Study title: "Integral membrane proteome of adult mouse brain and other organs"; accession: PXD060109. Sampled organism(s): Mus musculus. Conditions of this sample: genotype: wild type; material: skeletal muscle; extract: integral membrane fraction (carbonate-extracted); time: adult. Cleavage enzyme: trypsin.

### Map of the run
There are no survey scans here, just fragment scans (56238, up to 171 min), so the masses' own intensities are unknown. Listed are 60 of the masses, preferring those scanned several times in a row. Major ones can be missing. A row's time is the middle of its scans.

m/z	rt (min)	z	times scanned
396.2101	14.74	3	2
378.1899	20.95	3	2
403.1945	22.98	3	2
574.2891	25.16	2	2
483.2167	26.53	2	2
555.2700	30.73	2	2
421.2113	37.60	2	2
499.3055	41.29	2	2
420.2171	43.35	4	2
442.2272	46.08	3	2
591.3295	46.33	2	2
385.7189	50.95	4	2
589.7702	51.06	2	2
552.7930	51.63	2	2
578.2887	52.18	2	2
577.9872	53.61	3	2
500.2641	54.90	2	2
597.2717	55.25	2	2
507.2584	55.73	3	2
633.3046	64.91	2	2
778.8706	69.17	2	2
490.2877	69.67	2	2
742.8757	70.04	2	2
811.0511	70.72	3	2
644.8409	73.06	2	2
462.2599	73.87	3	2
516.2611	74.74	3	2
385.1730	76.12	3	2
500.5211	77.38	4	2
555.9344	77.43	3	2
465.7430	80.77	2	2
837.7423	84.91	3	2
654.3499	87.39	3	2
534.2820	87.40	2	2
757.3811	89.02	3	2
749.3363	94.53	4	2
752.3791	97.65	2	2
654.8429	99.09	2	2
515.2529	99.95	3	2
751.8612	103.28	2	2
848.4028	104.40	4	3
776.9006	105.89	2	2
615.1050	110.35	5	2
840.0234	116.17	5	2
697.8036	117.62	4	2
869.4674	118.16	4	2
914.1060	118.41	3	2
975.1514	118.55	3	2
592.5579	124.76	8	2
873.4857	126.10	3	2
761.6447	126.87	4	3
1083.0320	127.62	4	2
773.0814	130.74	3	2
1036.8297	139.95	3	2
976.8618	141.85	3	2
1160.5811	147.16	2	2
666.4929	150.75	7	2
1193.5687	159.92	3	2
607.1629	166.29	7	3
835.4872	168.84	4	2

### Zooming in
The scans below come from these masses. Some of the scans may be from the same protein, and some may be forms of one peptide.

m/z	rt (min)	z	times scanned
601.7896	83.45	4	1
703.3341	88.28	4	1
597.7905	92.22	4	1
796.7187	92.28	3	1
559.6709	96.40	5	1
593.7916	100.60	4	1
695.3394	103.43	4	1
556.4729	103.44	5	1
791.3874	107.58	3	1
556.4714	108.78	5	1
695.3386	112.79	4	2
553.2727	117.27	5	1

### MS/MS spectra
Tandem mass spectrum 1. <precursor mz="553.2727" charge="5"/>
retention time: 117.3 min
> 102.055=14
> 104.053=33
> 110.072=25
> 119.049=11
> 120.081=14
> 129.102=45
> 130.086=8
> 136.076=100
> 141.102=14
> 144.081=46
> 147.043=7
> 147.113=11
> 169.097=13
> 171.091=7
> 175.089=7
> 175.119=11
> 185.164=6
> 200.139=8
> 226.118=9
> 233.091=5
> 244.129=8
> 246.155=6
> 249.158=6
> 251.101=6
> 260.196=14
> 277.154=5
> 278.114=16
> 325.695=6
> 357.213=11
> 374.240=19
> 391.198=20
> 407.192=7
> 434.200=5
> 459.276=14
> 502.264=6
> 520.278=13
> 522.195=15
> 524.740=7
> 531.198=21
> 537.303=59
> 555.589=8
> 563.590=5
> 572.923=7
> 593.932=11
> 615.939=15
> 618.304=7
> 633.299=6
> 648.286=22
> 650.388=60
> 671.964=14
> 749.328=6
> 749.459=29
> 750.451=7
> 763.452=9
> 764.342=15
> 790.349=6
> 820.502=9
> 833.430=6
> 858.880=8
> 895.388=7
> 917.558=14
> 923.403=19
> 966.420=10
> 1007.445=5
Suggested sequence: YDKIEDMAMMTHLHEPAVLYNLK
P(correct): 99%
Alternatives: none close
Protein: Myosin-4 (Myh4, Q5SX39) (or a close relative)
Annotated peaks:
> 102.055=14 imm. E
> 104.053=33 imm. M
> 110.072=25 imm. H
> 119.049=11 n/a
> 120.081=14 n/a
> 129.102=45 y1-H2O
> 130.086=8 y1-NH3
> 136.076=100 imm. Y
> 141.102=14 internal PA-CO
> 144.081=46 n/a
> 147.043=7 n/a
> 147.113=11 y1
> 169.097=13 internal PA
> 171.091=7 n/a
> 175.089=7 n/a
> 175.119=11 n/a
> 185.164=6 n/a
> 200.139=8 n/a
> 226.118=9 n/a
> 233.091=5 n/a
> 244.129=8 internal DK
> 246.155=6 n/a
> 249.158=6 internal LY-CO
> 251.101=6 a2
> 260.196=14 y2
> 277.154=5 internal LY
> 278.114=16 internal YN
> 325.695=6 y5++
> 357.213=11 y3-NH3
> 374.240=19 y3
> 391.198=20 internal LYN
> 407.192=7 b3
> 434.200=5 n/a
> 459.276=14 y8++
> 502.264=6 b4-H2O
> 520.278=13 b4
> 522.195=15 n/a
> 524.740=7 n/a
> 531.198=21 n/a
> 537.303=59 y4
> 555.589=8 n/a
> 563.590=5 n/a
> 572.923=7 b14+++
> 593.932=11 n/a
> 615.939=15 b15+++
> 618.304=7 n/a
> 633.299=6 n/a
> 648.286=22 b16+++
> 650.388=60 y5
> 671.964=14 b17+++
> 749.328=6 n/a
> 749.459=29 y6
> 750.451=7 n/a
> 763.452=9 n/a
> 764.342=15 b6
> 790.349=6 b13++
> 820.502=9 y7
> 833.430=6 y14++
> 858.880=8 b14++
> 895.388=7 b7
> 917.558=14 y8
> 923.403=19 b15++
> 966.420=10 b8
> 1007.445=5 b17++

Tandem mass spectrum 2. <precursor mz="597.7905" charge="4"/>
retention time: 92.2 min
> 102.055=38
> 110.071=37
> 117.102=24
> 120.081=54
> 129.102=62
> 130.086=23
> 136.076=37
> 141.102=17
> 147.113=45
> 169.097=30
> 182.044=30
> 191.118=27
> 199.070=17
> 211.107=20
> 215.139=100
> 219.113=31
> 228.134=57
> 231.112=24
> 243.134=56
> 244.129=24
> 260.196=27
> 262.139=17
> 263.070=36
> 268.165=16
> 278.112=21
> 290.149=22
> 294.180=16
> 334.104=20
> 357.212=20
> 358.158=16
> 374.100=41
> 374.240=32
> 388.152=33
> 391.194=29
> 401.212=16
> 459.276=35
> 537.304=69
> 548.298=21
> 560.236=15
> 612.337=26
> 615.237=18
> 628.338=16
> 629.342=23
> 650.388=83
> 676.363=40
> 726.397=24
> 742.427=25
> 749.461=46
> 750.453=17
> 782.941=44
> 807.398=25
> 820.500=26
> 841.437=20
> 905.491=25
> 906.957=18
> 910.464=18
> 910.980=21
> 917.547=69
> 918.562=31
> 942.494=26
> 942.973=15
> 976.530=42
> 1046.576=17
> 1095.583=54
Suggested sequence: IEDM(+15.99)AMM(+15.99)THLHEPAVLYNLK
P(correct): 45%
Alternatives: IEDMAM(+15.99)M(+15.99)THLHEPAVLYNLK (45%); IEDM(+15.99)AM(+15.99)MTHLHEPAVLYNLK (5%)
Protein: Myosin-4 (Myh4, Q5SX39) (or a close relative)
Annotated peaks under the best match:
> 102.055=38 imm. E
> 110.071=37 imm. H
> 117.102=24 n/a
> 120.081=54 n/a
> 129.102=62 y1-H2O
> 130.086=23 y1-NH3
> 136.076=37 imm. Y
> 141.102=17 n/a
> 147.113=45 y1
> 169.097=30 n/a
> 182.044=30 n/a
> 191.118=27 n/a
> 199.070=17 n/a
> 211.107=20 n/a
> 215.139=100 a2
> 219.113=31 n/a
> 228.134=57 n/a
> 231.112=24 n/a
> 243.134=56 b2
> 244.129=24 n/a
> 260.196=27 y2
> 262.139=17 n/a
> 263.070=36 n/a
> 268.165=16 internal PAV
> 278.112=21 n/a
> 290.149=22 n/a
> 294.180=16 n/a
> 334.104=20 internal DM(+15.99)A
> 357.212=20 y3-NH3
> 358.158=16 b3
> 374.100=41 n/a
> 374.240=32 y3
> 388.152=33 n/a
> 391.194=29 internal LYN
> 401.212=16 n/a
> 459.276=35 y8++
> 537.304=69 y4
> 548.298=21 n/a
> 560.236=15 n/a
> 612.337=26 n/a
> 615.237=18 n/a
> 628.338=16 n/a
> 629.342=23 n/a
> 650.388=83 y5
> 676.363=40 n/a
> 726.397=24 n/a
> 742.427=25 n/a
> 749.461=46 y6
> 750.453=17 n/a
> 782.941=44 n/a
> 807.398=25 n/a
> 820.500=26 y7
> 841.437=20 y14++
> 905.491=25 n/a
> 906.957=18 y15++
> 910.464=18 n/a
> 910.980=21 n/a
> 917.547=69 y8
> 918.562=31 n/a
> 942.494=26 n/a
> 942.973=15 n/a
> 976.530=42 n/a
> 1046.576=17 y9
> 1095.583=54 n/a

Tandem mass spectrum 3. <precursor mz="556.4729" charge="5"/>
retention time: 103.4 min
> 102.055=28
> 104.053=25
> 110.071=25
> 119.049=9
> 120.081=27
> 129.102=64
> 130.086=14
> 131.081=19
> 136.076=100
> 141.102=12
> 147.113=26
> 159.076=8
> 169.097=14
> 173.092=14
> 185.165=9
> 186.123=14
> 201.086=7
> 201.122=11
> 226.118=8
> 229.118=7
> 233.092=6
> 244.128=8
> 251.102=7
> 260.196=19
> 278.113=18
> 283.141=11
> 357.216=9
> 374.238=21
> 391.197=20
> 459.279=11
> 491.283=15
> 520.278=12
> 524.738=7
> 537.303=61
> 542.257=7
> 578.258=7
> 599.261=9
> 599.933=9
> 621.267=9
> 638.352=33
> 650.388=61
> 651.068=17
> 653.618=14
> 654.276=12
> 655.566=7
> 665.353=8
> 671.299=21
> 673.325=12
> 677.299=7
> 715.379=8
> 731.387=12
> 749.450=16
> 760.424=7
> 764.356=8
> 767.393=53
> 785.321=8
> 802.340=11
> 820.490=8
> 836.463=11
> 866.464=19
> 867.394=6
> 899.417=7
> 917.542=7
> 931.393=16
Suggested sequence: YDKIEDM(+15.99)AMMTHLHEPAVLYNLK
P(correct): 35%
Alternatives: YDKIEDMAM(+15.99)MTHLHEPAVLYNLK (35%); YDKIEDMAMM(+15.99)THLHEPAVLYNLK (25%)
Protein: Myosin-4 (Myh4, Q5SX39) (or a close relative)
Annotated peaks under the best match:
> 102.055=28 imm. E
> 104.053=25 imm. M
> 110.071=25 imm. H
> 119.049=9 n/a
> 120.081=27 n/a
> 129.102=64 y1-H2O
> 130.086=14 y1-NH3
> 131.081=19 n/a
> 136.076=100 imm. Y
> 141.102=12 internal PA-CO
> 147.113=26 y1
> 159.076=8 n/a
> 169.097=14 internal PA
> 173.092=14 n/a
> 185.165=9 n/a
> 186.123=14 n/a
> 201.086=7 n/a
> 201.122=11 n/a
> 226.118=8 n/a
> 229.118=7 n/a
> 233.092=6 n/a
> 244.128=8 internal DK
> 251.102=7 a2
> 260.196=19 y2
> 278.113=18 internal YN
> 283.141=11 n/a
> 357.216=9 y3-NH3
> 374.238=21 y3
> 391.197=20 internal LYN
> 459.279=11 y8++
> 491.283=15 n/a
> 520.278=12 b4
> 524.738=7 n/a
> 537.303=61 y4
> 542.257=7 n/a
> 578.258=7 b14+++
> 599.261=9 n/a
> 599.933=9 n/a
> 621.267=9 b15+++
> 638.352=33 n/a
> 650.388=61 y5
> 651.068=17 n/a
> 653.618=14 b16+++
> 654.276=12 n/a
> 655.566=7 n/a
> 665.353=8 n/a
> 671.299=21 n/a
> 673.325=12 n/a
> 677.299=7 b17+++
> 715.379=8 n/a
> 731.387=12 n/a
> 749.450=16 y6
> 760.424=7 n/a
> 764.356=8 b6
> 767.393=53 n/a
> 785.321=8 n/a
> 802.340=11 n/a
> 820.490=8 y7
> 836.463=11 n/a
> 866.464=19 n/a
> 867.394=6 n/a
> 899.417=7 n/a
> 917.542=7 y8
> 931.393=16 b15++
Probable second peptide in the scan: NVQAEEMVEFSSGLK (3+, m/z 556.60): y5 491.283, b5 542.257, y6 638.352, b6 671.299, y7 767.393, b7 802.340, y8 866.464

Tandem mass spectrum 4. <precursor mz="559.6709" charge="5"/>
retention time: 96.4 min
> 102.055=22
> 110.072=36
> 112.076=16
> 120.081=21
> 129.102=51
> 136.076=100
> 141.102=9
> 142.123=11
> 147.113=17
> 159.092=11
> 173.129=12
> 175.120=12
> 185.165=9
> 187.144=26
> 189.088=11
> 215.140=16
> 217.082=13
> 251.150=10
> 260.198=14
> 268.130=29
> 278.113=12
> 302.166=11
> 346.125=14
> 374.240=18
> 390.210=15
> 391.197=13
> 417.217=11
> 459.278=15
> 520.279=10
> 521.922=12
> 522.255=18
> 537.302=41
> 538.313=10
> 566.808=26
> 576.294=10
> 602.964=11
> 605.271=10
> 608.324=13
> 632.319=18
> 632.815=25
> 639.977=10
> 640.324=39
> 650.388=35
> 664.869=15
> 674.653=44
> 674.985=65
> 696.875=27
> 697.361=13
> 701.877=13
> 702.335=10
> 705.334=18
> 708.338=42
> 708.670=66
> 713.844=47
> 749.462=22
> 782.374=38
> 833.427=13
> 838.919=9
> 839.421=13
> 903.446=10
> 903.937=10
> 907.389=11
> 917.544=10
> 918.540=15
Suggested sequence: YDKIEDM(+15.99)AM(+15.99)MTHLHEPAVLYNLK
P(correct): 35%
Alternatives: YDKIEDM(+15.99)AMM(+15.99)THLHEPAVLYNLK (30%); YDKIEDMAM(+15.99)M(+15.99)THLHEPAVLYNLK (25%)
Protein: Myosin-4 (Myh4, Q5SX39) (or a close relative)
Annotated peaks under the best match:
> 102.055=22 imm. E
> 110.072=36 imm. H
> 112.076=16 n/a
> 120.081=21 n/a
> 129.102=51 y1-H2O
> 136.076=100 imm. Y
> 141.102=9 n/a
> 142.123=11 n/a
> 147.113=17 y1
> 159.092=11 n/a
> 173.129=12 n/a
> 175.120=12 n/a
> 185.165=9 n/a
> 187.144=26 n/a
> 189.088=11 n/a
> 215.140=16 n/a
> 217.082=13 n/a
> 251.150=10 n/a
> 260.198=14 y2
> 268.130=29 n/a
> 278.113=12 n/a
> 302.166=11 n/a
> 346.125=14 n/a
> 374.240=18 y3
> 390.210=15 n/a
> 391.197=13 internal LYN
> 417.217=11 n/a
> 459.278=15 y8++
> 520.279=10 b4
> 521.922=12 n/a
> 522.255=18 n/a
> 537.302=41 y4
> 538.313=10 n/a
> 566.808=26 n/a
> 576.294=10 n/a
> 602.964=11 n/a
> 605.271=10 n/a
> 608.324=13 n/a
> 632.319=18 n/a
> 632.815=25 n/a
> 639.977=10 n/a
> 640.324=39 n/a
> 650.388=35 y5
> 664.869=15 n/a
> 674.653=44 n/a
> 674.985=65 n/a
> 696.875=27 n/a
> 697.361=13 n/a
> 701.877=13 n/a
> 702.335=10 n/a
> 705.334=18 n/a
> 708.338=42 n/a
> 708.670=66 n/a
> 713.844=47 n/a
> 749.462=22 y6
> 782.374=38 n/a
> 833.427=13 n/a
> 838.919=9 n/a
> 839.421=13 y21+++
> 903.446=10 n/a
> 903.937=10 n/a
> 907.389=11 n/a
> 917.544=10 y8
> 918.540=15 n/a

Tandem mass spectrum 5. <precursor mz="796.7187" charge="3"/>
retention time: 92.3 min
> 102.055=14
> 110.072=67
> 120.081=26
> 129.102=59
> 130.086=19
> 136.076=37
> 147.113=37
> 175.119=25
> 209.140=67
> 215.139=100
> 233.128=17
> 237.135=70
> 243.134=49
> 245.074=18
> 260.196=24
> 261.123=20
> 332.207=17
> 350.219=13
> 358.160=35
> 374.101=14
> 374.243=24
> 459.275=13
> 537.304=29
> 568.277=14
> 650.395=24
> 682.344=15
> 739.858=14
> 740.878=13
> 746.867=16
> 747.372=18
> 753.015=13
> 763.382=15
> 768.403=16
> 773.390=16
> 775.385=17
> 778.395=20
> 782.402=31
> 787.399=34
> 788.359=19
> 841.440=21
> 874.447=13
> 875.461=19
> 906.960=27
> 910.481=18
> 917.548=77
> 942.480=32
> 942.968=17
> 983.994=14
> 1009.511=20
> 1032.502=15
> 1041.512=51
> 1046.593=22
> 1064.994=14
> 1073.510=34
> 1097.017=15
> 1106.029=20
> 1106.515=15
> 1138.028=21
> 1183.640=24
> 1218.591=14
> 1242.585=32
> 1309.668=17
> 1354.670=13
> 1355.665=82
Compared with scan 1, the neutral mass is about 374.19 Da lighter. Shared peaks include scan 1's y1, y2, y3, y4, y5, y8 and y8++.
Suggested sequence: IEDM(+15.99)AMM(+15.99)THLHEPAVLYNLK
P(correct): 90%
Alternatives: IEDM(+15.99)AM(+15.99)MTHLHEPAVLYNLK (5%)
Protein: Myosin-4 (Myh4, Q5SX39) (or a close relative)
Annotated peaks under the best match:
> 102.055=14 imm. E
> 110.072=67 imm. H
> 120.081=26 n/a
> 129.102=59 y1-H2O
> 130.086=19 y1-NH3
> 136.076=37 imm. Y
> 147.113=37 y1
> 175.119=25 n/a
> 209.140=67 n/a
> 215.139=100 a2
> 233.128=17 n/a
> 237.135=70 n/a
> 243.134=49 b2
> 245.074=18 n/a
> 260.196=24 y2
> 261.123=20 n/a
> 332.207=17 n/a
> 350.219=13 n/a
> 358.160=35 b3
> 374.101=14 n/a
> 374.243=24 y3
> 459.275=13 y8++
> 537.304=29 y4
> 568.277=14 n/a
> 650.395=24 y5
> 682.344=15 n/a
> 739.858=14 n/a
> 740.878=13 n/a
> 746.867=16 n/a
> 747.372=18 n/a
> 753.015=13 n/a
> 763.382=15 n/a
> 768.403=16 n/a
> 773.390=16 n/a
> 775.385=17 prec-CH4SO+++
> 778.395=20 n/a
> 782.402=31 n/a
> 787.399=34 n/a
> 788.359=19 n/a
> 841.440=21 y14++
> 874.447=13 n/a
> 875.461=19 n/a
> 906.960=27 y15++
> 910.481=18 y16-CH4SO++
> 917.548=77 y8
> 942.480=32 y16++
> 942.968=17 n/a
> 983.994=14 n/a
> 1009.511=20 n/a
> 1032.502=15 n/a
> 1041.512=51 y18-CH4SO++
> 1046.593=22 y9
> 1064.994=14 b18++
> 1073.510=34 y18++
> 1097.017=15 n/a
> 1106.029=20 y19-CH4SO++
> 1106.515=15 n/a
> 1138.028=21 y19++
> 1183.640=24 y10
> 1218.591=14 n/a
> 1242.585=32 n/a
> 1309.668=17 n/a
> 1354.670=13 n/a
> 1355.665=82 n/a

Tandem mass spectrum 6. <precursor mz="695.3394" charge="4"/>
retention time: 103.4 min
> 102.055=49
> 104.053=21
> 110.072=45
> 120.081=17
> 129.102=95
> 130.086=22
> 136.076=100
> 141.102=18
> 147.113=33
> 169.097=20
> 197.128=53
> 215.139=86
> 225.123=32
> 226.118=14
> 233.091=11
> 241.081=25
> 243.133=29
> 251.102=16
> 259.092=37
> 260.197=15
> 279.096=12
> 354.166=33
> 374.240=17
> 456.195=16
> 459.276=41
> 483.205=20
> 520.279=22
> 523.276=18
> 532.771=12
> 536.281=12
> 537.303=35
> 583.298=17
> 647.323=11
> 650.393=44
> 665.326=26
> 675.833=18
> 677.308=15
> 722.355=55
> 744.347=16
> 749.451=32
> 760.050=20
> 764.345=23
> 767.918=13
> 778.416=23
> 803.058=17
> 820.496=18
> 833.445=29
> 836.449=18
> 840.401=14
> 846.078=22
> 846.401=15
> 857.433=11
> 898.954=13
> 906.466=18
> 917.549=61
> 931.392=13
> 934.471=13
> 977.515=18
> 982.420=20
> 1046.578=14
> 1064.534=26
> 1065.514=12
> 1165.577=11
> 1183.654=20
Compared with scan 1, the neutral mass is about 16.00 Da heavier. Recurring here: that scan's y3, y4, y5, y6, y7, y8, y8++ and y14++. Shifted by that mass, divided by the ion's charge: that scan's b8 to 982.420, b15++ to 931.392, b17+++ to 677.308.
Suggested sequence: YDKIEDM(+15.99)AMMTHLHEPAVLYNLK
P(correct): 99%
Alternatives: none close
Protein: Myosin-4 (Myh4, Q5SX39) (or a close relative)
Annotated peaks:
> 102.055=49 imm. E
> 104.053=21 imm. M
> 110.072=45 imm. H
> 120.081=17 n/a
> 129.102=95 y1-H2O
> 130.086=22 y1-NH3
> 136.076=100 imm. Y
> 141.102=18 internal PA-CO
> 147.113=33 y1
> 169.097=20 internal PA
> 197.128=53 n/a
> 215.139=86 internal IE-CO
> 225.123=32 internal IE-H2O
> 226.118=14 n/a
> 233.091=11 n/a
> 241.081=25 n/a
> 243.133=29 internal IE
> 251.102=16 a2
> 259.092=37 n/a
> 260.197=15 y2
> 279.096=12 b2
> 354.166=33 n/a
> 374.240=17 y3
> 456.195=16 b7++
> 459.276=41 y8++
> 483.205=20 b8-NH3++
> 520.279=22 b4
> 523.276=18 n/a
> 532.771=12 n/a
> 536.281=12 n/a
> 537.303=35 y4
> 583.298=17 n/a
> 647.323=11 n/a
> 650.393=44 y5
> 665.326=26 n/a
> 675.833=18 n/a
> 677.308=15 b17+++
> 722.355=55 n/a
> 744.347=16 n/a
> 749.451=32 y6
> 760.050=20 n/a
> 764.345=23 b6
> 767.918=13 y13++
> 778.416=23 n/a
> 803.058=17 n/a
> 820.496=18 y7
> 833.445=29 y14++
> 836.449=18 n/a
> 840.401=14 b21+++
> 846.078=22 n/a
> 846.401=15 n/a
> 857.433=11 n/a
> 898.954=13 y15++
> 906.466=18 n/a
> 917.549=61 y8
> 931.392=13 b15++
> 934.471=13 y16++
> 977.515=18 n/a
> 982.420=20 b8
> 1046.578=14 y9
> 1064.534=26 n/a
> 1065.514=12 y18++
> 1165.577=11 n/a
> 1183.654=20 y10

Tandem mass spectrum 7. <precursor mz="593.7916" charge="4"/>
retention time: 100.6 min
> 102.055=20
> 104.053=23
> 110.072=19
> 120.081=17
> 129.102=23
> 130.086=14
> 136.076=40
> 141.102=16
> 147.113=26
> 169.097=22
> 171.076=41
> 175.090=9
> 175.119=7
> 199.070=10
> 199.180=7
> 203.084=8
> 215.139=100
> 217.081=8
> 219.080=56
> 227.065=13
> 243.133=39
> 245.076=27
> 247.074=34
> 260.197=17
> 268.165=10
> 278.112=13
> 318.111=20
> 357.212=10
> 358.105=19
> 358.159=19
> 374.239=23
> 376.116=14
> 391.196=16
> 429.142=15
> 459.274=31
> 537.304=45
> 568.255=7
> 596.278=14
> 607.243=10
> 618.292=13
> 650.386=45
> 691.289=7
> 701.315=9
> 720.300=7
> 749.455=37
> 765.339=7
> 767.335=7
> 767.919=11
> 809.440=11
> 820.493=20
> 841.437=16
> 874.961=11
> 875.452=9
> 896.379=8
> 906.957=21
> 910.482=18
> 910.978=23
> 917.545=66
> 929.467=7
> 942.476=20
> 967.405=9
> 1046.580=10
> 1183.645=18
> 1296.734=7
Compared with scan 5, this peptide measures about 16.00 Da lighter. Recurring here: that scan's y5, y8, y8++, y9, y10, y14++, y15++ and y16++.
Suggested sequence: IEDMAMM(+15.99)THLHEPAVLYNLK
P(correct): 95%
Alternatives: none close
Protein: Myosin-4 (Myh4, Q5SX39) (or a close relative)
Annotated peaks:
> 102.055=20 imm. E
> 104.053=23 imm. M
> 110.072=19 imm. H
> 120.081=17 n/a
> 129.102=23 y1-H2O
> 130.086=14 y1-NH3
> 136.076=40 imm. Y
> 141.102=16 internal PA-CO
> 147.113=26 y1
> 169.097=22 internal PA
> 171.076=41 n/a
> 175.090=9 internal MA-CO
> 175.119=7 n/a
> 199.070=10 n/a
> 199.180=7 n/a
> 203.084=8 internal MA
> 215.139=100 a2
> 217.081=8 internal ED-CO
> 219.080=56 internal DM-CO
> 227.065=13 internal ED-H2O
> 243.133=39 b2
> 245.076=27 internal ED
> 247.074=34 internal DM
> 260.197=17 y2
> 268.165=10 internal PAV
> 278.112=13 internal YN
> 318.111=20 internal DMA
> 357.212=10 y3-NH3
> 358.105=19 internal EDM-H2O
> 358.159=19 b3
> 374.239=23 y3
> 376.116=14 internal EDM
> 391.196=16 internal LYN
> 429.142=15 n/a
> 459.274=31 y8++
> 537.304=45 y4
> 568.255=7 n/a
> 596.278=14 n/a
> 607.243=10 n/a
> 618.292=13 n/a
> 650.386=45 y5
> 691.289=7 n/a
> 701.315=9 n/a
> 720.300=7 n/a
> 749.455=37 y6
> 765.339=7 n/a
> 767.335=7 n/a
> 767.919=11 y13++
> 809.440=11 y14-CH4SO++
> 820.493=20 y7
> 841.437=16 y14++
> 874.961=11 y15-CH4SO++
> 875.452=9 n/a
> 896.379=8 n/a
> 906.957=21 y15++
> 910.482=18 y16-CH4SO++
> 910.978=23 y16-CH4SO++ M+1
> 917.545=66 y8
> 929.467=7 n/a
> 942.476=20 y16++
> 967.405=9 n/a
> 1046.580=10 y9
> 1183.645=18 y10
> 1296.734=7 y11

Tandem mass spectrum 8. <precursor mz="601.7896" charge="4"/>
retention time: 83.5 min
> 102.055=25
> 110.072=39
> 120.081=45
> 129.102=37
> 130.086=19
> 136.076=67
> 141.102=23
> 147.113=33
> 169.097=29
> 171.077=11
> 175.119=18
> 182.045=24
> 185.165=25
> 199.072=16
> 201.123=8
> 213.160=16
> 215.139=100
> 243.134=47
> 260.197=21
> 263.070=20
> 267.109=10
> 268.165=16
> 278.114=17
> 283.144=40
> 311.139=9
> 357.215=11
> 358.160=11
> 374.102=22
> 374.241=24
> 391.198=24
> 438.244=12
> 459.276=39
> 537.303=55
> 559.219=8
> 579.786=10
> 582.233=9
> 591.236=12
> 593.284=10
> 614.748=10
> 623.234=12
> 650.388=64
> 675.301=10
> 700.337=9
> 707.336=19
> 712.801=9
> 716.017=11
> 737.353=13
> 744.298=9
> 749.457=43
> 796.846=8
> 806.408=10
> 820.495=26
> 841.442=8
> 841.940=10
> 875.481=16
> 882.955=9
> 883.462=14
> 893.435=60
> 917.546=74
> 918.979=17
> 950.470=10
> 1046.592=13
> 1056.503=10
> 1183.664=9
Relative to scan 5, this peptide measures about 16.00 Da heavier. Shared peaks include scan 5's y2, y3, y4, y5, y8, y8++, y9 and y14++.
Suggested sequence: IEDMAM(+31.99)M(+15.99)THLHEPAVLYNLK
P(correct): 55%
Alternatives: IEDM(+15.99)AMM(+31.99)THLHEPAVLYNLK (15%); IEDM(+15.99)AM(+31.99)MTHLHEPAVLYNLK (15%); none of these (15%)
Protein: Myosin-4 (Myh4, Q5SX39) (or a close relative)
Annotated peaks under the best match:
> 102.055=25 imm. E
> 110.072=39 imm. H
> 120.081=45 n/a
> 129.102=37 y1-H2O
> 130.086=19 y1-NH3
> 136.076=67 imm. Y
> 141.102=23 internal PA-CO
> 147.113=33 y1
> 169.097=29 internal PA
> 171.077=11 n/a
> 175.119=18 n/a
> 182.045=24 n/a
> 185.165=25 internal VL-CO
> 199.072=16 n/a
> 201.123=8 n/a
> 213.160=16 internal VL
> 215.139=100 a2
> 243.134=47 b2
> 260.197=21 y2
> 263.070=20 n/a
> 267.109=10 internal HE
> 268.165=16 internal PAV
> 278.114=17 internal YN
> 283.144=40 n/a
> 311.139=9 n/a
> 357.215=11 y3-NH3
> 358.160=11 b3
> 374.102=22 n/a
> 374.241=24 y3
> 391.198=24 internal LYN
> 438.244=12 n/a
> 459.276=39 y8++
> 537.303=55 y4
> 559.219=8 n/a
> 579.786=10 n/a
> 582.233=9 n/a
> 591.236=12 n/a
> 593.284=10 n/a
> 614.748=10 n/a
> 623.234=12 n/a
> 650.388=64 y5
> 675.301=10 n/a
> 700.337=9 n/a
> 707.336=19 n/a
> 712.801=9 n/a
> 716.017=11 n/a
> 737.353=13 n/a
> 744.298=9 b12++
> 749.457=43 y6
> 796.846=8 n/a
> 806.408=10 n/a
> 820.495=26 y7
> 841.442=8 y14++
> 841.940=10 y14++ M+1
> 875.481=16 n/a
> 882.955=9 n/a
> 883.462=14 n/a
> 893.435=60 n/a
> 917.546=74 y8
> 918.979=17 n/a
> 950.470=10 n/a
> 1046.592=13 y9
> 1056.503=10 n/a
> 1183.664=9 n/a

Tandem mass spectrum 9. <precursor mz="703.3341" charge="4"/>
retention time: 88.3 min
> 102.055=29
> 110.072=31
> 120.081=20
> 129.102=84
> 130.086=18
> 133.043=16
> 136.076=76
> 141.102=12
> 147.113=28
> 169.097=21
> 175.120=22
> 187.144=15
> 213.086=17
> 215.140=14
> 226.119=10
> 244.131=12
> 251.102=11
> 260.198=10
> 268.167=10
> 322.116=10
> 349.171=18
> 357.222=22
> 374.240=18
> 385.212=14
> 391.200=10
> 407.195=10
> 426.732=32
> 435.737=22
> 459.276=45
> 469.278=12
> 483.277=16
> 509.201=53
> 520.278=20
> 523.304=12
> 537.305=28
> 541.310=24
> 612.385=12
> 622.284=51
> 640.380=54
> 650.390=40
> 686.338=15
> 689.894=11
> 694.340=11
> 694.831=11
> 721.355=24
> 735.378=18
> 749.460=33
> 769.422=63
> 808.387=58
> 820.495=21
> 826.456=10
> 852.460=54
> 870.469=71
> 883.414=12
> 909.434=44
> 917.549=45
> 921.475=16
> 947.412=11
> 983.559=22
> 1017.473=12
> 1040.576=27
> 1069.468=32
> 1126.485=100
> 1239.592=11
Suggested sequence: YDKIEDM(+31.99)AM(+15.99)MTHLHEPAVLYNLK
P(correct): 35%
Alternatives: YDKIEDM(+31.99)AMM(+15.99)THLHEPAVLYNLK (30%); YDKIEDMAM(+31.99)M(+15.99)THLHEPAVLYNLK (25%); none of these (10%)
Protein: Myosin-4 (Myh4, Q5SX39) (or a close relative)
Annotated peaks under the best match:
> 102.055=29 imm. E
> 110.072=31 imm. H
> 120.081=20 n/a
> 129.102=84 y1-H2O
> 130.086=18 y1-NH3
> 133.043=16 n/a
> 136.076=76 imm. Y
> 141.102=12 n/a
> 147.113=28 y1
> 169.097=21 n/a
> 175.120=22 n/a
> 187.144=15 n/a
> 213.086=17 n/a
> 215.140=14 n/a
> 226.119=10 n/a
> 244.131=12 n/a
> 251.102=11 a2
> 260.198=10 y2
> 268.167=10 internal PAV
> 322.116=10 n/a
> 349.171=18 n/a
> 357.222=22 n/a
> 374.240=18 y3
> 385.212=14 n/a
> 391.200=10 internal LYN
> 407.195=10 b3
> 426.732=32 n/a
> 435.737=22 n/a
> 459.276=45 y8++
> 469.278=12 n/a
> 483.277=16 n/a
> 509.201=53 n/a
> 520.278=20 b4
> 523.304=12 n/a
> 537.305=28 y4
> 541.310=24 n/a
> 612.385=12 n/a
> 622.284=51 n/a
> 640.380=54 n/a
> 650.390=40 y5
> 686.338=15 n/a
> 689.894=11 n/a
> 694.340=11 n/a
> 694.831=11 n/a
> 721.355=24 n/a
> 735.378=18 n/a
> 749.460=33 y6
> 769.422=63 n/a
> 808.387=58 n/a
> 820.495=21 y7
> 826.456=10 n/a
> 852.460=54 n/a
> 870.469=71 n/a
> 883.414=12 n/a
> 909.434=44 n/a
> 917.549=45 y8
> 921.475=16 n/a
> 947.412=11 n/a
> 983.559=22 n/a
> 1017.473=12 n/a
> 1040.576=27 n/a
> 1069.468=32 n/a
> 1126.485=100 n/a
> 1239.592=11 n/a

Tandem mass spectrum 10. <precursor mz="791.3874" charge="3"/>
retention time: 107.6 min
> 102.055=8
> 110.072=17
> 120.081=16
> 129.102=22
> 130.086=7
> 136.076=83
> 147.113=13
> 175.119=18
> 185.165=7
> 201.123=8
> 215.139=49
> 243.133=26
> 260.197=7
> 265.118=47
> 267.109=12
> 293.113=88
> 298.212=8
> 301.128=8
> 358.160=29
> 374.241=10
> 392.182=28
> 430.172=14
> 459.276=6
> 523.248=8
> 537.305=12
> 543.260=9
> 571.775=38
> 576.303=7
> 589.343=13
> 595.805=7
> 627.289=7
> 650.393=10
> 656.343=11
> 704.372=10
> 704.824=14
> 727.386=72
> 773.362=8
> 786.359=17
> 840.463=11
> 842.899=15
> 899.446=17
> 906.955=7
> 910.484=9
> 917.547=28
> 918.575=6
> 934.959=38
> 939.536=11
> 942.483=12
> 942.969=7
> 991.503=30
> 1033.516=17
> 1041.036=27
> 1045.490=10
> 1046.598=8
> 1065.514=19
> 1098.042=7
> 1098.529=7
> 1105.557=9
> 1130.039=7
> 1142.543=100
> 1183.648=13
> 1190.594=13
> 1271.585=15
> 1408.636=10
The same neutral mass as scan 7, in a different charge state, but 7 min later. The peaks in common include that scan's y4, y5, y8, y8++, y9, y10, y15++ and y16++.
Suggested sequence: IEDMAMM(+15.99)THLHEPAVLYNLK
P(correct): 50%
Alternatives: IEDMAM(+15.99)MTHLHEPAVLYNLK (50%)
Protein: Myosin-4 (Myh4, Q5SX39) (or a close relative)
Annotated peaks under the best match:
> 102.055=8 imm. E
> 110.072=17 imm. H
> 120.081=16 n/a
> 129.102=22 y1-H2O
> 130.086=7 y1-NH3
> 136.076=83 imm. Y
> 147.113=13 y1
> 175.119=18 n/a
> 185.165=7 n/a
> 201.123=8 n/a
> 215.139=49 a2
> 243.133=26 b2
> 260.197=7 y2
> 265.118=47 n/a
> 267.109=12 n/a
> 293.113=88 n/a
> 298.212=8 n/a
> 301.128=8 n/a
> 358.160=29 b3
> 374.241=10 y3
> 392.182=28 n/a
> 430.172=14 n/a
> 459.276=6 y8++
> 523.248=8 n/a
> 537.305=12 y4
> 543.260=9 n/a
> 571.775=38 n/a
> 576.303=7 n/a
> 589.343=13 n/a
> 595.805=7 n/a
> 627.289=7 n/a
> 650.393=10 y5
> 656.343=11 n/a
> 704.372=10 n/a
> 704.824=14 n/a
> 727.386=72 n/a
> 773.362=8 n/a
> 786.359=17 n/a
> 840.463=11 n/a
> 842.899=15 n/a
> 899.446=17 n/a
> 906.955=7 y15++
> 910.484=9 y16-CH4SO++
> 917.547=28 y8
> 918.575=6 n/a
> 934.959=38 n/a
> 939.536=11 n/a
> 942.483=12 y16++
> 942.969=7 n/a
> 991.503=30 n/a
> 1033.516=17 y18-CH4SO++
> 1041.036=27 n/a
> 1045.490=10 n/a
> 1046.598=8 y9
> 1065.514=19 y18++
> 1098.042=7 y19-CH4SO++
> 1098.529=7 n/a
> 1105.557=9 n/a
> 1130.039=7 y19++
> 1142.543=100 n/a
> 1183.648=13 y10
> 1190.594=13 n/a
> 1271.585=15 n/a
> 1408.636=10 n/a
Probable second peptide in the scan: YEVLALLYHEPPEDDKASQR (3+, m/z 791.73): y1 175.119, b2 293.113, b3 392.182, b5 576.303, y5 589.343, y6 704.372, y9 1045.490, y10 1142.543, y11 1271.585

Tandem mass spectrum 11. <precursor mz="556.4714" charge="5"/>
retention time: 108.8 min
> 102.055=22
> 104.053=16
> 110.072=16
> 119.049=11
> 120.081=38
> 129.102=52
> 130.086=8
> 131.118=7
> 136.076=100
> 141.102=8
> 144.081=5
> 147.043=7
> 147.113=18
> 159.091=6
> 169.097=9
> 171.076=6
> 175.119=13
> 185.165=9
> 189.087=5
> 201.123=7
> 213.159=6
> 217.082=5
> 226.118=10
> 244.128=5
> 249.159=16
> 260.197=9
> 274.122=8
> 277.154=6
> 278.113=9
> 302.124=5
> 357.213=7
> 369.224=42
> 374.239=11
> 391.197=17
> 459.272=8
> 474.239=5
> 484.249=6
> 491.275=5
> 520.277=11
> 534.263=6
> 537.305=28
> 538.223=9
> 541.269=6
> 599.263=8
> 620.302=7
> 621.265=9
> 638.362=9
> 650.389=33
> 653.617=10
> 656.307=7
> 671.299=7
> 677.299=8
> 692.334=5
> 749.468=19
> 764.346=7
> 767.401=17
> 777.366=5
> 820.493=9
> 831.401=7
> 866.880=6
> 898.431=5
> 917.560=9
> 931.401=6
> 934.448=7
Suggested sequence: YDKIEDMAM(+15.99)MTHLHEPAVLYNLK
P(correct): 35%
Alternatives: YDKIEDM(+15.99)AMMTHLHEPAVLYNLK (35%); YDKIEDMAMM(+15.99)THLHEPAVLYNLK (30%)
Protein: Myosin-4 (Myh4, Q5SX39) (or a close relative)
Annotated peaks under the best match:
> 102.055=22 imm. E
> 104.053=16 imm. M
> 110.072=16 imm. H
> 119.049=11 n/a
> 120.081=38 n/a
> 129.102=52 y1-H2O
> 130.086=8 y1-NH3
> 131.118=7 n/a
> 136.076=100 imm. Y
> 141.102=8 internal PA-CO
> 144.081=5 n/a
> 147.043=7 n/a
> 147.113=18 y1
> 159.091=6 n/a
> 169.097=9 internal PA
> 171.076=6 n/a
> 175.119=13 n/a
> 185.165=9 internal VL-CO
> 189.087=5 n/a
> 201.123=7 n/a
> 213.159=6 internal VL
> 217.082=5 n/a
> 226.118=10 n/a
> 244.128=5 internal DK
> 249.159=16 internal LY-CO
> 260.197=9 y2
> 274.122=8 n/a
> 277.154=6 internal LY
> 278.113=9 internal YN
> 302.124=5 n/a
> 357.213=7 y3-NH3
> 369.224=42 n/a
> 374.239=11 y3
> 391.197=17 internal LYN
> 459.272=8 y8++
> 474.239=5 n/a
> 484.249=6 n/a
> 491.275=5 n/a
> 520.277=11 b4
> 534.263=6 n/a
> 537.305=28 y4
> 538.223=9 n/a
> 541.269=6 n/a
> 599.263=8 n/a
> 620.302=7 n/a
> 621.265=9 b15+++
> 638.362=9 n/a
> 650.389=33 y5
> 653.617=10 b16+++
> 656.307=7 n/a
> 671.299=7 n/a
> 677.299=8 b17+++
> 692.334=5 n/a
> 749.468=19 n/a
> 764.346=7 b6
> 767.401=17 n/a
> 777.366=5 n/a
> 820.493=9 y7
> 831.401=7 n/a
> 866.880=6 b14++
> 898.431=5 n/a
> 917.560=9 n/a
> 931.401=6 b15++
> 934.448=7 n/a

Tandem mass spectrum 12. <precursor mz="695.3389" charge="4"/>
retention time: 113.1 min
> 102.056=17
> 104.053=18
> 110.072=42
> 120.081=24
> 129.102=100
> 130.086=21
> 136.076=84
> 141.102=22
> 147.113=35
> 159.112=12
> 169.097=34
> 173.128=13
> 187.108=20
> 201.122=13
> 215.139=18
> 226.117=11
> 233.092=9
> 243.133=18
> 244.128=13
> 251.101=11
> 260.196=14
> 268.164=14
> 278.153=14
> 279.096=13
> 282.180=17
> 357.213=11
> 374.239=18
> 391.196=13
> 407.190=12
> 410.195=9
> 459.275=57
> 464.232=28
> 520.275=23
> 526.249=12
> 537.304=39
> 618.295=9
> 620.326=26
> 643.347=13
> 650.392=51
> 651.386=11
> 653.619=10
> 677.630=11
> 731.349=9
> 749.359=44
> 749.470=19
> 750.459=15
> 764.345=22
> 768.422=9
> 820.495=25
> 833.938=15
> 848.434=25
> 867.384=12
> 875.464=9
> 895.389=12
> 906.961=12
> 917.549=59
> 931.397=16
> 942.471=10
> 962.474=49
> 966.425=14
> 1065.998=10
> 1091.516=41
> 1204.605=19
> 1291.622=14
Same precursor as scan 6, but 10 min later. A modification may sit on another residue here, which would move the fragments between the two sites. The peaks in common include scan 6's y1, y2, y3, y4, y5, y7, y8 and y8++.
Suggested sequence: YDKIEDMAMM(+15.99)THLHEPAVLYNLK
P(correct): 55%
Alternatives: YDKIEDMAM(+15.99)MTHLHEPAVLYNLK (45%)
Protein: Myosin-4 (Myh4, Q5SX39) (or a close relative)
Annotated peaks under the best match:
> 102.056=17 imm. E
> 104.053=18 imm. M
> 110.072=42 imm. H
> 120.081=24 n/a
> 129.102=100 y1-H2O
> 130.086=21 y1-NH3
> 136.076=84 imm. Y
> 141.102=22 internal PA-CO
> 147.113=35 y1
> 159.112=12 n/a
> 169.097=34 internal PA
> 173.128=13 n/a
> 187.108=20 n/a
> 201.122=13 n/a
> 215.139=18 internal IE-CO
> 226.117=11 n/a
> 233.092=9 n/a
> 243.133=18 internal IE
> 244.128=13 internal DK
> 251.101=11 a2
> 260.196=14 y2
> 268.164=14 internal PAV
> 278.153=14 n/a
> 279.096=13 b2
> 282.180=17 n/a
> 357.213=11 y3-NH3
> 374.239=18 y3
> 391.196=13 internal LYN
> 407.190=12 b3
> 410.195=9 n/a
> 459.275=57 y8++
> 464.232=28 n/a
> 520.275=23 b4
> 526.249=12 n/a
> 537.304=39 y4
> 618.295=9 n/a
> 620.326=26 n/a
> 643.347=13 n/a
> 650.392=51 y5
> 651.386=11 n/a
> 653.619=10 b16+++
> 677.630=11 n/a
> 731.349=9 n/a
> 749.359=44 n/a
> 749.470=19 n/a
> 750.459=15 n/a
> 764.345=22 b6
> 768.422=9 n/a
> 820.495=25 y7
> 833.938=15 n/a
> 848.434=25 n/a
> 867.384=12 n/a
> 875.464=9 n/a
> 895.389=12 b7
> 906.961=12 y15++
> 917.549=59 y8
> 931.397=16 b15++
> 942.471=10 y16++
> 962.474=49 n/a
> 966.425=14 b8
> 1065.998=10 n/a
> 1091.516=41 n/a
> 1204.605=19 n/a
> 1291.622=14 n/a
Probable second peptide in the scan: VSLENVEGVWMK (2+, m/z 695.85): b2 187.108, y2 278.153, y3 464.232, y5 620.326, y6 749.359, y7 848.434, y8 962.474, y9 1091.516, y10 1204.605

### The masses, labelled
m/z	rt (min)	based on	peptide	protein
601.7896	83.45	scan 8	IEDMAM(+31.99)M(+15.99)THLHEPAVLYNLK (site uncertain)	Myh4 (or a close relative)
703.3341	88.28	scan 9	YDKIEDM(+31.99)AM(+15.99)MTHLHEPAVLYNLK (site uncertain)	Myh4 (or a close relative)
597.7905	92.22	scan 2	IEDM(+15.99)AMM(+15.99)THLHEPAVLYNLK (site uncertain)	Myh4 (or a close relative)
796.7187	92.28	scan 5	IEDM(+15.99)AMM(+15.99)THLHEPAVLYNLK (site uncertain)	Myh4 (or a close relative)
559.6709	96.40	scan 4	YDKIEDM(+15.99)AM(+15.99)MTHLHEPAVLYNLK (site uncertain)	Myh4 (or a close relative)
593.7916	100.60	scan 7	IEDMAMM(+15.99)THLHEPAVLYNLK	Myh4 (or a close relative)
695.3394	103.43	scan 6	YDKIEDM(+15.99)AMMTHLHEPAVLYNLK	Myh4 (or a close relative)
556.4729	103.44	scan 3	YDKIEDM(+15.99)AMMTHLHEPAVLYNLK (site uncertain)	Myh4 (or a close relative)
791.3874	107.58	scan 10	IEDMAMM(+15.99)THLHEPAVLYNLK (site uncertain)	Myh4 (or a close relative)
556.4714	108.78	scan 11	YDKIEDMAM(+15.99)MTHLHEPAVLYNLK (site uncertain)	Myh4 (or a close relative)
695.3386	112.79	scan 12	YDKIEDMAMM(+15.99)THLHEPAVLYNLK (site uncertain)	Myh4 (or a close relative)
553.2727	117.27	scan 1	YDKIEDMAMMTHLHEPAVLYNLK	Myh4 (or a close relative)

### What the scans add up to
- Scans 1, 2, 3, 4, 5, 6, 7, 8, 9, 10, 11 and 12: 2 peptides of Myosin-4 (Myh4, Q5SX39). These scans cover residues 85-107 of its 1939 residues. Each could also come from a close relative.